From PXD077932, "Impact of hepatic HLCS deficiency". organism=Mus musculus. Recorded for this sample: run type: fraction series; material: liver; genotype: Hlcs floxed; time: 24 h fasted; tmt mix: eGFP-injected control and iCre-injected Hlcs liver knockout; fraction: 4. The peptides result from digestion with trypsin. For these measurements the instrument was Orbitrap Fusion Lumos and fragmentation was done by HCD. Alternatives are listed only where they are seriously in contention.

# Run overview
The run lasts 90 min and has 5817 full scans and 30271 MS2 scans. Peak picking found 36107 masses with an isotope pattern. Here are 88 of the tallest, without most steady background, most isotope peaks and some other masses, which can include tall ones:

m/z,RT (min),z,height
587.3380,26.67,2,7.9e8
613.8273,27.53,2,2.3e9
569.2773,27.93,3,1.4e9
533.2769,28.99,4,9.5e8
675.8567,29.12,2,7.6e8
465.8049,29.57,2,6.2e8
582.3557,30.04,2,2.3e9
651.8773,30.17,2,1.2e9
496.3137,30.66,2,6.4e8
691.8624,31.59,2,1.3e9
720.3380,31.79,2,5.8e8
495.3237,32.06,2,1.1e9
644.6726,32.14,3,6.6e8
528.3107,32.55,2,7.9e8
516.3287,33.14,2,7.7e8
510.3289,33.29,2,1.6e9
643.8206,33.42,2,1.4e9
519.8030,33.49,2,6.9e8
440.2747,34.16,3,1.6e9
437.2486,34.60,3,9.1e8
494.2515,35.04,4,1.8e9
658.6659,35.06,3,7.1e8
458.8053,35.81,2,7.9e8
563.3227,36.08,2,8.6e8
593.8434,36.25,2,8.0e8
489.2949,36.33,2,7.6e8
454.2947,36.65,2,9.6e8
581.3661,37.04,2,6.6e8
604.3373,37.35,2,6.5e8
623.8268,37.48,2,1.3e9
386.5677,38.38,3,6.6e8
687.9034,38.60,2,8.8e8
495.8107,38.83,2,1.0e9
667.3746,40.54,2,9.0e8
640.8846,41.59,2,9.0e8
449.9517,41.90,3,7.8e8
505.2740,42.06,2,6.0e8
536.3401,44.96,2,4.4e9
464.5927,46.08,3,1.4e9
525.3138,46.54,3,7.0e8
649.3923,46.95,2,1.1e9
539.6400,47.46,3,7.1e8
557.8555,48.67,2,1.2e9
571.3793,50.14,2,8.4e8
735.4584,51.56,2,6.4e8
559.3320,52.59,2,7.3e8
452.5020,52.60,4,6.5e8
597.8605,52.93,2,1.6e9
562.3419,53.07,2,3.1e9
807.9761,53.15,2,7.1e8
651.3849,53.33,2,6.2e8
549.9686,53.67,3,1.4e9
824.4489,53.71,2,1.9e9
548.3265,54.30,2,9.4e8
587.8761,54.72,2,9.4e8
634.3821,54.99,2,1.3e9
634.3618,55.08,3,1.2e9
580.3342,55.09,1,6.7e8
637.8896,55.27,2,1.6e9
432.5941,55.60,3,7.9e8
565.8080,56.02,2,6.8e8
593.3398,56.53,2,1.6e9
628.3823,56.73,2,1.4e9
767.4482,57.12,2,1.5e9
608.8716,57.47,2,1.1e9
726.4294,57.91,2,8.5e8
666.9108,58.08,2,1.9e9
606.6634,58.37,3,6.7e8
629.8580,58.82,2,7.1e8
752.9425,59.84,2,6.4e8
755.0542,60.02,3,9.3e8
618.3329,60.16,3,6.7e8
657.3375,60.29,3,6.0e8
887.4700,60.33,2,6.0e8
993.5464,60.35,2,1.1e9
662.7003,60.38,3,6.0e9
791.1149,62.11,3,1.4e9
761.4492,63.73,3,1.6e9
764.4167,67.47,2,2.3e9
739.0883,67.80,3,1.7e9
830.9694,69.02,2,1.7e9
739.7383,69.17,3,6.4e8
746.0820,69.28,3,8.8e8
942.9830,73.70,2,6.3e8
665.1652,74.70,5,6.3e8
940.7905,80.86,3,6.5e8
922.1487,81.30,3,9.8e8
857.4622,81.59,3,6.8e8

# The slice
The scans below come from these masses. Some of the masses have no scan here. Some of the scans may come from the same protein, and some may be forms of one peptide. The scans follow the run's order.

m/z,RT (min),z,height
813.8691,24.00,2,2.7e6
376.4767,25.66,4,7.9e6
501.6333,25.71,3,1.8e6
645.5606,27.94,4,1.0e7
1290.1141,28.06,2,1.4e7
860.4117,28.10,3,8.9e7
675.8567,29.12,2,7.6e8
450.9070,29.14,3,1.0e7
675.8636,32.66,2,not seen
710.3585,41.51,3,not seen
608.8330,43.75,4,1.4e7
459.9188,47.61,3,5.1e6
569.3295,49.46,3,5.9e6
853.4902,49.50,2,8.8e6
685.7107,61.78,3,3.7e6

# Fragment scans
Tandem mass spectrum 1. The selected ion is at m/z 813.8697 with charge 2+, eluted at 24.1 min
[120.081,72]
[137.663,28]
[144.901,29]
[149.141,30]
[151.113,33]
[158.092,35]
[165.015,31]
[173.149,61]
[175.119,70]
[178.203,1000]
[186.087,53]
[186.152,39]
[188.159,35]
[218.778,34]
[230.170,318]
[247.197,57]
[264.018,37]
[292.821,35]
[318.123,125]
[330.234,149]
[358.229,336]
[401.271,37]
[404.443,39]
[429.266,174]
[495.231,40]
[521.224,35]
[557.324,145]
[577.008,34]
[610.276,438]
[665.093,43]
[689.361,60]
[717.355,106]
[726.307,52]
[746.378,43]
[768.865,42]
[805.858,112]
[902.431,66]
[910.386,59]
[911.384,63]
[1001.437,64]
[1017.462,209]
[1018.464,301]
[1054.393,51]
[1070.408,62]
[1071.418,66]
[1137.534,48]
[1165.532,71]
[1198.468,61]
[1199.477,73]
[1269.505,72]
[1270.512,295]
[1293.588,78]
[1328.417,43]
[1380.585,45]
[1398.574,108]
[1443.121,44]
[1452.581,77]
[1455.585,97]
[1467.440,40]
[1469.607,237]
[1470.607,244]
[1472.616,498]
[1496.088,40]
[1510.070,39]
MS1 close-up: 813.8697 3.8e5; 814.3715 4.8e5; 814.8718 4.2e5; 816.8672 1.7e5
ID: (tmt)-QAQC(cam)GQDFQC(cam)R
Est. probability: 99%
Competing matches: none in contention
Source protein: Complement component C8 alpha chain (C8a, Q8K182)
Assignments: 175.119 is y1; 610.276 is y4; 910.386 is y7; 1070.408 is y8; 1198.468 is y9; 1269.505 is y10; 358.229 is b1; 429.266 is b2; 557.324 is b3; 717.355 is b4; 902.431 is b6; 1017.462 is b7; 158.092 is y1-NH3; 318.123 is y2-NH3; 330.234 is a1; 401.271 is a2; 689.361 is a4; 120.081 is imm(F); 230.170 is whole tag; 911.384 is y7 iso1; 1071.418 is y8 iso1; 1199.477 is y9 iso1

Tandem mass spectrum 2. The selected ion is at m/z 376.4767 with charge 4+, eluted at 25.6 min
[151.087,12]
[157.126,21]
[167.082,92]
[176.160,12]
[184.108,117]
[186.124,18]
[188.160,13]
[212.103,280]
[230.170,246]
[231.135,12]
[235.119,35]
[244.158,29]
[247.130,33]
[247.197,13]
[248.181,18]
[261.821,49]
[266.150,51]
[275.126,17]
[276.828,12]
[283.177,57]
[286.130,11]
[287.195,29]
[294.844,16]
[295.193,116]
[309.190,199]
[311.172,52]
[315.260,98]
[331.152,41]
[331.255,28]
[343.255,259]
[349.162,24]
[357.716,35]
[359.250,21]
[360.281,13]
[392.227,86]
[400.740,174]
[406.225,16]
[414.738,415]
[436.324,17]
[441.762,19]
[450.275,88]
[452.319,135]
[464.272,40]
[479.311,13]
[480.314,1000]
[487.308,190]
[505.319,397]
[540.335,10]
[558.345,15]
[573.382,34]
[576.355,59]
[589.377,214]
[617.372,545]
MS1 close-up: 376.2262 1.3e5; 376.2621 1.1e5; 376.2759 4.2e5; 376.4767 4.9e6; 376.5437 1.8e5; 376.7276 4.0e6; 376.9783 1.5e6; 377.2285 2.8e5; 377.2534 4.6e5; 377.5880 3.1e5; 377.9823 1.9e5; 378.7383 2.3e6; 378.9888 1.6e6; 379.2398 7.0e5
ID: (tmt)-IHHPNVAEK(tmt)
Est. probability: 99%
Competing matches: none in contention
Source protein: Protease 1 (P15636, Achromobacter lyticus), a common contaminant
Assignments: 505.319 is y2; 576.355 is y3; 343.255 is b1; 480.314 is b2; 617.372 is b3; 309.190 is b3²⁺; 357.716 is b4²⁺; 414.738 is b5²⁺; 276.828 is b5³⁺; 464.272 is b6²⁺; 359.250 is y1-NH3; 487.308 is y2-H2O; 244.158 is y2-H2O²⁺; 558.345 is y3-H2O; 406.225 is b5-NH3²⁺; 315.260 is a1; 452.319 is a2; 589.377 is a3; 184.108 is PN-CO internal; 212.103 is PN internal; 235.119 is HP internal; 247.130 is HH-CO internal; 275.126 is HH internal; 311.172 is PNV internal; 349.162 is HPN internal; 230.170 is whole tag

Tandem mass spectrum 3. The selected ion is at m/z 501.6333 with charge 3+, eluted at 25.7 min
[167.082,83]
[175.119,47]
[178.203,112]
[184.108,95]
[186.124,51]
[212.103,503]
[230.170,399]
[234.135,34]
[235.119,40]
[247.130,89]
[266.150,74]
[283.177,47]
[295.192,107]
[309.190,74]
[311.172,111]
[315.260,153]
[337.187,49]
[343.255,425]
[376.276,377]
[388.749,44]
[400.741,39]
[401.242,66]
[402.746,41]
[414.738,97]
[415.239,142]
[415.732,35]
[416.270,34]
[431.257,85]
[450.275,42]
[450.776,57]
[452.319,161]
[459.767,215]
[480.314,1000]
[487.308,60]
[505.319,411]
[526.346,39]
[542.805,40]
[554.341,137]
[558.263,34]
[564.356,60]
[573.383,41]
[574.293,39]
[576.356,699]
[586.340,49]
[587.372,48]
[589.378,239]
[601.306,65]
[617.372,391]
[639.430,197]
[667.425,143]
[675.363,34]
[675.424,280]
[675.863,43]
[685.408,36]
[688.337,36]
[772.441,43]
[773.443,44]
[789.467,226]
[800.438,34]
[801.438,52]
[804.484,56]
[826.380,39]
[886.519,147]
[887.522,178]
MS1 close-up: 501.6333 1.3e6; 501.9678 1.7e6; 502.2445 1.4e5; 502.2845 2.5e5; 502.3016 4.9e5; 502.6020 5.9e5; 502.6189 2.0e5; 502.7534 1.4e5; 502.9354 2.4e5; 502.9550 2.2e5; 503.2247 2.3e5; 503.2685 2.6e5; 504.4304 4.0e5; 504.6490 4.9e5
The same neutral mass as scan 2, at another charge and at about the same time. Shared peaks include scan 2's b1, b2, b3, b3²⁺, b5²⁺, y2 and y3.
ID: (tmt)-IHHPNVAEK(tmt)
Est. probability: 99%
Competing matches: none in contention
Source protein: Protease 1 (P15636, Achromobacter lyticus), a common contaminant
Assignments: 376.276 is y1; 505.319 is y2; 576.356 is y3; 675.424 is y4; 789.467 is y5; 886.519 is y6; 343.255 is b1; 480.314 is b2; 617.372 is b3; 309.190 is b3²⁺; 414.738 is b5²⁺; 487.308 is y2-H2O; 772.441 is y5-NH3; 315.260 is a1; 452.319 is a2; 589.378 is a3; 184.108 is PN-CO internal; 212.103 is PN internal; 235.119 is HP internal; 311.172 is PNV internal; 230.170 is whole tag; 773.443 is y5-NH3 iso1

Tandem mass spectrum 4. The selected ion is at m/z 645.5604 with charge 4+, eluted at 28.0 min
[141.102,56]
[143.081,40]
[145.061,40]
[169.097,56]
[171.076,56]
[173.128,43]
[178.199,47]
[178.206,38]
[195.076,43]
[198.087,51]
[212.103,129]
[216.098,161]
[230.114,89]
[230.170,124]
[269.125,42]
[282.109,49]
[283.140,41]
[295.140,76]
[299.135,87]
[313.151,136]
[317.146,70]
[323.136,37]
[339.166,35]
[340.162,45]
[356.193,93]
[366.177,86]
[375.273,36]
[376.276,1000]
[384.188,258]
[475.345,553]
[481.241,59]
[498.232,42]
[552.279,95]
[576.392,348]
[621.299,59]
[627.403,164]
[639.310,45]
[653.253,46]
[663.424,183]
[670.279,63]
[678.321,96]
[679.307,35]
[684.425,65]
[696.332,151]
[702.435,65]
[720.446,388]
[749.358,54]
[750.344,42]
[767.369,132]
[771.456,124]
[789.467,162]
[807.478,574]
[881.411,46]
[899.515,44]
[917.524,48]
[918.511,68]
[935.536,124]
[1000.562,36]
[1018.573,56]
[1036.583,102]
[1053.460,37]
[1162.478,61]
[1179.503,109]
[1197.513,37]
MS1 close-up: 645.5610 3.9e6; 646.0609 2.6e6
ID: APNTPASGANGDGSMSQTQSGSTVK(tmt)
Est. probability: 99%
Competing matches: none in contention
Source protein: Protease 1 (P15636, Achromobacter lyticus), a common contaminant
Assignments: 376.276 is y1; 475.345 is y2; 576.392 is y3; 663.424 is y4; 720.446 is y5; 807.478 is y6; 935.536 is y7; 1036.583 is y8; 169.097 is b2; 283.140 is b3; 384.188 is b4; 481.241 is b5; 552.279 is b6; 639.310 is b7; 696.332 is b8; 767.369 is b9; 881.411 is b10; 1053.460 is b12; 1197.513 is b14; 702.435 is y5-H2O; 789.467 is y6-H2O; 917.524 is y7-H2O; 918.511 is y7-NH3; 1018.573 is y8-H2O; 366.177 is b4-H2O; 621.299 is b7-H2O; 678.321 is b8-H2O; 679.307 is b8-NH3; 749.358 is b9-H2O; 750.344 is b9-NH3; 1179.503 is b14-H2O; 141.102 is a2; 356.193 is a4; 145.061 is SG internal; 198.087 is NT-H2O internal; 212.103 is PN internal; 216.098 is NT internal; 230.114 is QT internal; 295.140 is PNT-H2O internal; 299.135 is SQT-H2O internal; 313.151 is PNT internal; 317.146 is SQT internal; 498.232 is PASGAN internal; 230.170 is whole tag

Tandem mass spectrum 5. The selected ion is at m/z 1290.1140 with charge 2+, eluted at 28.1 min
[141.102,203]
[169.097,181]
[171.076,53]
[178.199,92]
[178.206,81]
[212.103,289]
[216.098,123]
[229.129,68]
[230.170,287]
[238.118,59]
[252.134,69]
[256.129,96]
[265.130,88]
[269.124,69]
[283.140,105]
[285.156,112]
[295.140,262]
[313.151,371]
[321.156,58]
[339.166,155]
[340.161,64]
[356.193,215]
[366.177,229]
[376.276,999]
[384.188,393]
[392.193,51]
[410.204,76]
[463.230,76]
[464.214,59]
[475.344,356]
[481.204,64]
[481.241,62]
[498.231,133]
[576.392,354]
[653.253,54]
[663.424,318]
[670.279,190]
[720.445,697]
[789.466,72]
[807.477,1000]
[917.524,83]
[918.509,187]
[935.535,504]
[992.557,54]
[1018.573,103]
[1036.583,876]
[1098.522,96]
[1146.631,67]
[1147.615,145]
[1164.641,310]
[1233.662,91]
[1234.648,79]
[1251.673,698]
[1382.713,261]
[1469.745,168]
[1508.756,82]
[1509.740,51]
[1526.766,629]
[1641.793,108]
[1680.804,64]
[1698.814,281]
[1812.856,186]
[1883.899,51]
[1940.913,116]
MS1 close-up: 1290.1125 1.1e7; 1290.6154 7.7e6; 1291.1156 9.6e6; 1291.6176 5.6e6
Same neutral mass as scan 4, in a different charge state and at about the same time. The peaks in common include scan 4's y1, y2, y3, y4, y5, y6, y7 and y8.
ID: APNTPASGANGDGSMSQTQSGSTVK(tmt)
Est. probability: 99%
Competing matches: none in contention
Source protein: Protease 1 (P15636, Achromobacter lyticus), a common contaminant
Assignments: 376.276 is y1; 475.344 is y2; 576.392 is y3; 663.424 is y4; 720.445 is y5; 807.477 is y6; 935.535 is y7; 1036.583 is y8; 1164.641 is y9; 1251.673 is y10; 1382.713 is y11; 1469.745 is y12; 1526.766 is y13; 1641.793 is y14; 1698.814 is y15; 1812.856 is y16; 1883.899 is y17; 1940.913 is y18; 1098.522 is y21²⁺; 169.097 is b2; 283.140 is b3; 384.188 is b4; 481.241 is b5; 789.466 is y6-H2O; 917.524 is y7-H2O; 918.509 is y7-NH3; 1018.573 is y8-H2O; 1146.631 is y9-H2O; 1147.615 is y9-NH3; 1233.662 is y10-H2O; 1234.648 is y10-NH3; 1508.756 is y13-H2O; 1509.740 is y13-NH3; 1680.804 is y15-H2O; 265.130 is b3-H2O; 366.177 is b4-H2O; 463.230 is b5-H2O; 464.214 is b5-NH3; 141.102 is a2; 356.193 is a4; 212.103 is PN internal; 216.098 is NT internal; 238.118 is PAS-H2O internal; 256.129 is PAS internal; 295.140 is PNT-H2O internal; 313.151 is PNT internal; 410.204 is PNTP internal; 498.231 is PASGAN internal; 230.170 is whole tag

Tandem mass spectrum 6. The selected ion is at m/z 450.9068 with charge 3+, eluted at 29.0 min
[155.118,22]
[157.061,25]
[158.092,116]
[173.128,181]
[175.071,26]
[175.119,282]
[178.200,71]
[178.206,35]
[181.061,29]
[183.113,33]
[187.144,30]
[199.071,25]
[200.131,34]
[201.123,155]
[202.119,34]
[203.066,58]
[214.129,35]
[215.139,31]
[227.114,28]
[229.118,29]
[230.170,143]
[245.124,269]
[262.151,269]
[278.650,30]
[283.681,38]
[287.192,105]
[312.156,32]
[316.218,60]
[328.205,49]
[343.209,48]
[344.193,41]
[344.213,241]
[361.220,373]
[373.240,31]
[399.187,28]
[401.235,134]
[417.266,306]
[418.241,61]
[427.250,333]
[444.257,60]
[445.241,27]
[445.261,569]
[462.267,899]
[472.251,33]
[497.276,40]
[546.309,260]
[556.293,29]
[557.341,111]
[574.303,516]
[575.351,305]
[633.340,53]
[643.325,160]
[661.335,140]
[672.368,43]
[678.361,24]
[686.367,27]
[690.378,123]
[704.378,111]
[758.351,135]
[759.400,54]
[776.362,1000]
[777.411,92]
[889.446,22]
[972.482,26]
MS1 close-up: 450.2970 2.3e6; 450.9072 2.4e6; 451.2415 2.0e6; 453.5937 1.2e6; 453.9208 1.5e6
ID: (tmt)-GGTESDLTVSR
Est. probability: 99%
Competing matches: none in contention
Source protein: Sarcosine dehydrogenase, mitochondrial (Sardh, Q99LB7)
Assignments: 175.119 is y1; 262.151 is y2; 361.220 is y3; 462.267 is y4; 575.351 is y5; 690.378 is y6; 777.411 is y7; 287.192 is b1; 344.213 is b2; 445.261 is b3; 574.303 is b4; 661.335 is b5; 776.362 is b6; 889.446 is b7; 158.092 is y1-NH3; 245.124 is y2-NH3; 343.209 is y3-H2O; 344.193 is y3-NH3; 444.257 is y4-H2O; 445.241 is y4-NH3; 557.341 is y5-H2O; 672.368 is y6-H2O; 759.400 is y7-H2O; 427.250 is b3-H2O; 556.293 is b4-H2O; 643.325 is b5-H2O; 758.351 is b6-H2O; 972.482 is b8-H2O; 316.218 is a2; 417.266 is a3; 546.309 is a4; 633.340 is a5; 173.128 is TV-CO internal; 175.071 is SD-CO internal; 183.113 is TV-H2O internal; 187.144 is LT-CO internal; 201.123 is TV internal; 203.066 is SD internal; 215.139 is LT internal; 229.118 is DL internal; 230.170 is whole tag

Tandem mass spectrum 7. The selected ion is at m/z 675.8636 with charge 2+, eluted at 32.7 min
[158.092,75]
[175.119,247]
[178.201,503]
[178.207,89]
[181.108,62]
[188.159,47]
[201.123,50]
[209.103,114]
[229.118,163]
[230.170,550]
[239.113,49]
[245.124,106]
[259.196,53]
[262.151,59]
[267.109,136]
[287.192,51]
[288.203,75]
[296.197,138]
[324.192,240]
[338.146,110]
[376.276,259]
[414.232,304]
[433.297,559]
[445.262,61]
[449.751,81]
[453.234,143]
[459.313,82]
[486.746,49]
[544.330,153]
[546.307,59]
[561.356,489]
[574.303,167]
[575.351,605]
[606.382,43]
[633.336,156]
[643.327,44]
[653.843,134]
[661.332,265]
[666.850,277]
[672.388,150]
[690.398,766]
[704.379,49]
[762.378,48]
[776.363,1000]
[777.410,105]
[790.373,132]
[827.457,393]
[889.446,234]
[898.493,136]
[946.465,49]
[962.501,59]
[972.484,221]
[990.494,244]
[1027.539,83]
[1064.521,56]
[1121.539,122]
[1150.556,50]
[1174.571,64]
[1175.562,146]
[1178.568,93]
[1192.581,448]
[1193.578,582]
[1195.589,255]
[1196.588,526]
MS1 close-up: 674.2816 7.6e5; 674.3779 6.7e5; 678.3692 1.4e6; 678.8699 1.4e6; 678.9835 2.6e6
The same neutral mass as scan 6, in a different charge state, but 4 min later. Shared peaks include scan 6's b4, b5, b6, b7, y1, y2, y5 and y7.
ID: (tmt)-GGTESDLTVSR
Est. probability: 90%
Competing matches: none in contention
Source protein: Sarcosine dehydrogenase, mitochondrial (Sardh, Q99LB7)
Assignments: 175.119 is y1; 262.151 is y2; 575.351 is y5; 777.410 is y7; 1064.521 is y10; 287.192 is b1; 445.262 is b3; 574.303 is b4; 661.332 is b5; 776.363 is b6; 889.446 is b7; 990.494 is b8; 158.092 is y1-NH3; 245.124 is y2-NH3; 643.327 is b5-H2O; 972.484 is b8-H2O; 259.196 is a1; 546.307 is a4; 962.501 is a8; 666.850 is prec-H2O²⁺; 230.170 is whole tag

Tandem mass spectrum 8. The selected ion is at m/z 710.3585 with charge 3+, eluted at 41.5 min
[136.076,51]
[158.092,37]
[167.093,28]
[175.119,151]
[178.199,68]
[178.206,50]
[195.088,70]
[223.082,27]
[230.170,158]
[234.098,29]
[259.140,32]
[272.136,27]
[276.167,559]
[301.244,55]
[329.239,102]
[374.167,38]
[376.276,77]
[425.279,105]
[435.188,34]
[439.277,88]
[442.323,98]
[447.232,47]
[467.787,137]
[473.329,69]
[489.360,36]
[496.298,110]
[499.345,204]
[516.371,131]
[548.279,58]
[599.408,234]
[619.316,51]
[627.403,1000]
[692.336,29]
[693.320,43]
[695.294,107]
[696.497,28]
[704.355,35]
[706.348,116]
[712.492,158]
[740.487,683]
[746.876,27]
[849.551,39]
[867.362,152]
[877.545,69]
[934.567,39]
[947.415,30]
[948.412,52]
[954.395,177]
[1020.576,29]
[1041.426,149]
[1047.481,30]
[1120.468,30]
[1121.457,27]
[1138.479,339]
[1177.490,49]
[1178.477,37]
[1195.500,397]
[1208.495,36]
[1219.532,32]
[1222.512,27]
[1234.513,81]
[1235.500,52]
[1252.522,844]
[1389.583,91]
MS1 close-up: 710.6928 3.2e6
ID: no reliable match

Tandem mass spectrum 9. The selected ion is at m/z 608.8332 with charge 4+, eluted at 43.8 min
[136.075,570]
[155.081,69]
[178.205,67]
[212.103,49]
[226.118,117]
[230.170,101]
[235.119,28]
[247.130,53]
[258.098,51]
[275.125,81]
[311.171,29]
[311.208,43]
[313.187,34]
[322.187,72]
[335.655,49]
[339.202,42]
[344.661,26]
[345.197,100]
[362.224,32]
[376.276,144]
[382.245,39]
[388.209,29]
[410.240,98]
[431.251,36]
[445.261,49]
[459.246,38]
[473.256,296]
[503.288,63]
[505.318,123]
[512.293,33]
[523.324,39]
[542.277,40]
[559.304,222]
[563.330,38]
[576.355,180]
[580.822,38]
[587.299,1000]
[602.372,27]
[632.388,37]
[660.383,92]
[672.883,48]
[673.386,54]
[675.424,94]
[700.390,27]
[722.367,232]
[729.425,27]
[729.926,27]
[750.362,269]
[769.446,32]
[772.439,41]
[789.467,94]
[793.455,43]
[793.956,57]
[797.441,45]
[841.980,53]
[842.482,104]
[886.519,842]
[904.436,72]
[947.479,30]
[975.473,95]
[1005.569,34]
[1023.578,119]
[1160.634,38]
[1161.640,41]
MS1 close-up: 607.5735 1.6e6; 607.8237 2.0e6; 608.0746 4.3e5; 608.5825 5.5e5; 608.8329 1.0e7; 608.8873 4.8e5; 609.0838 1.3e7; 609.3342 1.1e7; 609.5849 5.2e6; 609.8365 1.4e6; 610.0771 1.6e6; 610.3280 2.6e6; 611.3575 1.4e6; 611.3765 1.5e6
Against scan 3, the neutral mass is about 929.43 Da heavier. The peaks in common include that scan's y1, y2, y3, y4, y5 and y6.
ID: (tmt)-DQNYPGAIAIHHPNVAEK(tmt)
Est. probability: 99%
Competing matches: none in contention
Source protein: Protease 1 (P15636, Achromobacter lyticus), a common contaminant
Assignments: 376.276 is y1; 505.318 is y2; 576.355 is y3; 675.424 is y4; 789.467 is y5; 886.519 is y6; 1023.578 is y7; 512.293 is y7²⁺; 1160.634 is y8; 580.822 is y8²⁺; 672.883 is y10²⁺; 729.425 is y11²⁺; 793.455 is y13²⁺; 841.980 is y14²⁺; 345.197 is b1; 473.256 is b2; 587.299 is b3; 750.362 is b4; 904.436 is b6; 975.473 is b7; 772.439 is y5-NH3; 1005.569 is y7-H2O; 503.288 is y7-H2O²⁺; 445.261 is a2; 559.304 is a3; 722.367 is a4; 947.479 is a7; 155.081 is PG internal; 212.103 is PN internal; 226.118 is PGA internal; 235.119 is HP internal; 247.130 is HH-CO internal; 275.125 is HH internal; 311.171 is PNV internal; 313.187 is GAIA internal; 322.187 is AIH internal; 339.202 is PGAI internal; 388.209 is IHH internal; 410.240 is PGAIA internal; 459.246 is AIHH internal; 523.324 is PGAIAI internal; 136.075 is imm(Y); 230.170 is whole tag; 673.386 is y10²⁺ iso1; 729.926 is y11²⁺ iso1; 793.956 is y13²⁺ iso1; 842.482 is y14²⁺ iso1; 1161.640 is y8 iso1

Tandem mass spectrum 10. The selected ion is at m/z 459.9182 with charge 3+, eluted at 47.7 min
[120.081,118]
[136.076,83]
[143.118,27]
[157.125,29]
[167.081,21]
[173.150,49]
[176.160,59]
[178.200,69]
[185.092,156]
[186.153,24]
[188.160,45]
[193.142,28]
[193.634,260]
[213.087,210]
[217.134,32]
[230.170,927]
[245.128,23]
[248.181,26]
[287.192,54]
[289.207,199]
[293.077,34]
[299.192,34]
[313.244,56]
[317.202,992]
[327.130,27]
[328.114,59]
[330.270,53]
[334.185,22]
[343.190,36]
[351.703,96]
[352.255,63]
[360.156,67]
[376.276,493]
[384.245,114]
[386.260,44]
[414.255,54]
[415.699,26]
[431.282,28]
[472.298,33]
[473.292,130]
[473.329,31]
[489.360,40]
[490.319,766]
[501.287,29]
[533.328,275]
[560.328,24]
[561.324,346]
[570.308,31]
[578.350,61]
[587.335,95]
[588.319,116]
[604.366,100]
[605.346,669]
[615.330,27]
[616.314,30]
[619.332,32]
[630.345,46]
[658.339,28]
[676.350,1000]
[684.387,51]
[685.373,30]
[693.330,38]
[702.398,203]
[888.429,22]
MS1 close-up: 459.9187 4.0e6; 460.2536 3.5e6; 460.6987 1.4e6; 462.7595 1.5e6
ID: (tmt)-SPFDPDNK(tmt)
Est. probability: 99%
Competing matches: none in contention
Source protein: Sarcosine dehydrogenase, mitochondrial (Sardh, Q99LB7)
Assignments: 376.276 is y1; 490.319 is y2; 605.346 is y3; 702.398 is y4; 351.703 is y4²⁺; 317.202 is b1; 414.255 is b2; 561.324 is b3; 676.350 is b4; 888.429 is b6; 473.292 is y2-NH3; 587.335 is y3-H2O; 588.319 is y3-NH3; 684.387 is y4-H2O; 685.373 is y4-NH3; 343.190 is y4-NH3²⁺; 658.339 is b4-H2O; 289.207 is a1; 386.260 is a2; 533.328 is a3; 185.092 is DP-CO internal; 213.087 is DP internal; 217.134 is PF-CO internal; 245.128 is PF internal; 327.130 is PDN internal; 328.114 is DPD internal; 360.156 is PFD internal; 120.081 is imm(F); 230.170 is whole tag

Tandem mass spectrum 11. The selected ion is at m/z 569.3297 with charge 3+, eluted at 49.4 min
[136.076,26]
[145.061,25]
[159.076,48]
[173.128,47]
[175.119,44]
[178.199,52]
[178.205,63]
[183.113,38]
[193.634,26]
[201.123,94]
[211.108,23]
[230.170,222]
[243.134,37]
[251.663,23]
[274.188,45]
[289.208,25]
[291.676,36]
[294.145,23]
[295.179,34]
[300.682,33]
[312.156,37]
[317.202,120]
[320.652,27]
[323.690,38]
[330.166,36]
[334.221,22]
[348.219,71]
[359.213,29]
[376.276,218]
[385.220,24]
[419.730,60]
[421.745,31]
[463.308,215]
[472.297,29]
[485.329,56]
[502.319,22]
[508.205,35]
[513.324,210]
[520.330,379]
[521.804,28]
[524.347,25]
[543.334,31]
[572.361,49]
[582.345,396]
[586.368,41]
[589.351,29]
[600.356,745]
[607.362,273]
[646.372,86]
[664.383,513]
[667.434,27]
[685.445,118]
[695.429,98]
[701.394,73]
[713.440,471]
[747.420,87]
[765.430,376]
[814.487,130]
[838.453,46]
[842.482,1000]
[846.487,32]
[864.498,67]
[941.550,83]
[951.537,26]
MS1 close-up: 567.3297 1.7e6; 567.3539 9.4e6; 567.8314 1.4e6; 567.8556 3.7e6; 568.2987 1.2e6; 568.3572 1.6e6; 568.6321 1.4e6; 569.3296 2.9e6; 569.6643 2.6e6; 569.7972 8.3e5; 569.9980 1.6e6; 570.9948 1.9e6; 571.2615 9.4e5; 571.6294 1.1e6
ID: (tmt)-SPVSIEVTGSGSK(tmt)
Est. probability: 99%
Competing matches: none in contention
Source protein: Complement component C8 alpha chain (C8a, Q8K182)
Assignments: 376.276 is y1; 463.308 is y2; 520.330 is y3; 607.362 is y4; 664.383 is y5; 765.430 is y6; 864.498 is y7; 317.202 is b1; 513.324 is b3; 600.356 is b4; 713.440 is b5; 842.482 is b6; 941.550 is b7; 502.319 is y3-H2O; 251.663 is y3-H2O²⁺; 589.351 is y4-H2O; 295.179 is y4-H2O²⁺; 646.372 is y5-H2O; 323.690 is y5-H2O²⁺; 747.420 is y6-H2O; 846.487 is y7-H2O; 582.345 is b4-H2O; 695.429 is b5-H2O; 289.208 is a1; 485.329 is a3; 572.361 is a4; 685.445 is a5; 814.487 is a6; 145.061 is GS internal; 159.076 is TG internal; 173.128 is SI-CO internal; 183.113 is SI-H2O internal; 201.123 is SI internal; 243.134 is IE internal; 312.156 is SIE-H2O internal; 330.166 is SIE internal; 230.170 is whole tag

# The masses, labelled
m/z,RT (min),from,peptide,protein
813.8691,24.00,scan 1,(tmt)-QAQC(cam)GQDFQC(cam)R,C8a
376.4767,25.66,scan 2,(tmt)-IHHPNVAEK(tmt),"Protease 1 (P15636) of Achromobacter lyticus, a contaminant"
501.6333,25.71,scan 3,(tmt)-IHHPNVAEK(tmt),"Protease 1 (P15636) of Achromobacter lyticus, a contaminant"
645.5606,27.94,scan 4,APNTPASGANGDGSMSQTQSGSTVK(tmt),"Protease 1 (P15636) of Achromobacter lyticus, a contaminant"
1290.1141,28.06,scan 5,APNTPASGANGDGSMSQTQSGSTVK(tmt),"Protease 1 (P15636) of Achromobacter lyticus, a contaminant"
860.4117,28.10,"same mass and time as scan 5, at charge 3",APNTPASGANGDGSMSQTQSGSTVK(tmt),"Protease 1 (P15636) of Achromobacter lyticus, a contaminant"
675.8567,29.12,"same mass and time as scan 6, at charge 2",(tmt)-GGTESDLTVSR,Sardh
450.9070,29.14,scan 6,(tmt)-GGTESDLTVSR,Sardh
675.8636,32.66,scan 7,(tmt)-GGTESDLTVSR,Sardh
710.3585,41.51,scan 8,no label,-
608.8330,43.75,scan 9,(tmt)-DQNYPGAIAIHHPNVAEK(tmt),"Protease 1 (P15636) of Achromobacter lyticus, a contaminant"
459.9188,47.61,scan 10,(tmt)-SPFDPDNK(tmt),Sardh
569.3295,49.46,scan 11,(tmt)-SPVSIEVTGSGSK(tmt),C8a
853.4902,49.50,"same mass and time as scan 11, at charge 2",(tmt)-SPVSIEVTGSGSK(tmt),C8a
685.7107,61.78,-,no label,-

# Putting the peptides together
- Scans 1 and 11: 2 peptides of Complement component C8 alpha chain (C8a, Q8K182). These scans cover residues 93-103 and 259-271 of its 587 residues.
- Scans 2, 3, 4, 5 and 9: 3 peptides of Protease 1 (P15636, Achromobacter lyticus), a common contaminant. These scans cover residues 287-311 and 343-360 of its 653 residues.
- Scans 6, 7 and 10: 2 peptides of Sarcosine dehydrogenase, mitochondrial (Sardh, Q99LB7). These scans cover residues 616-626 and 906-913 of its 919 residues.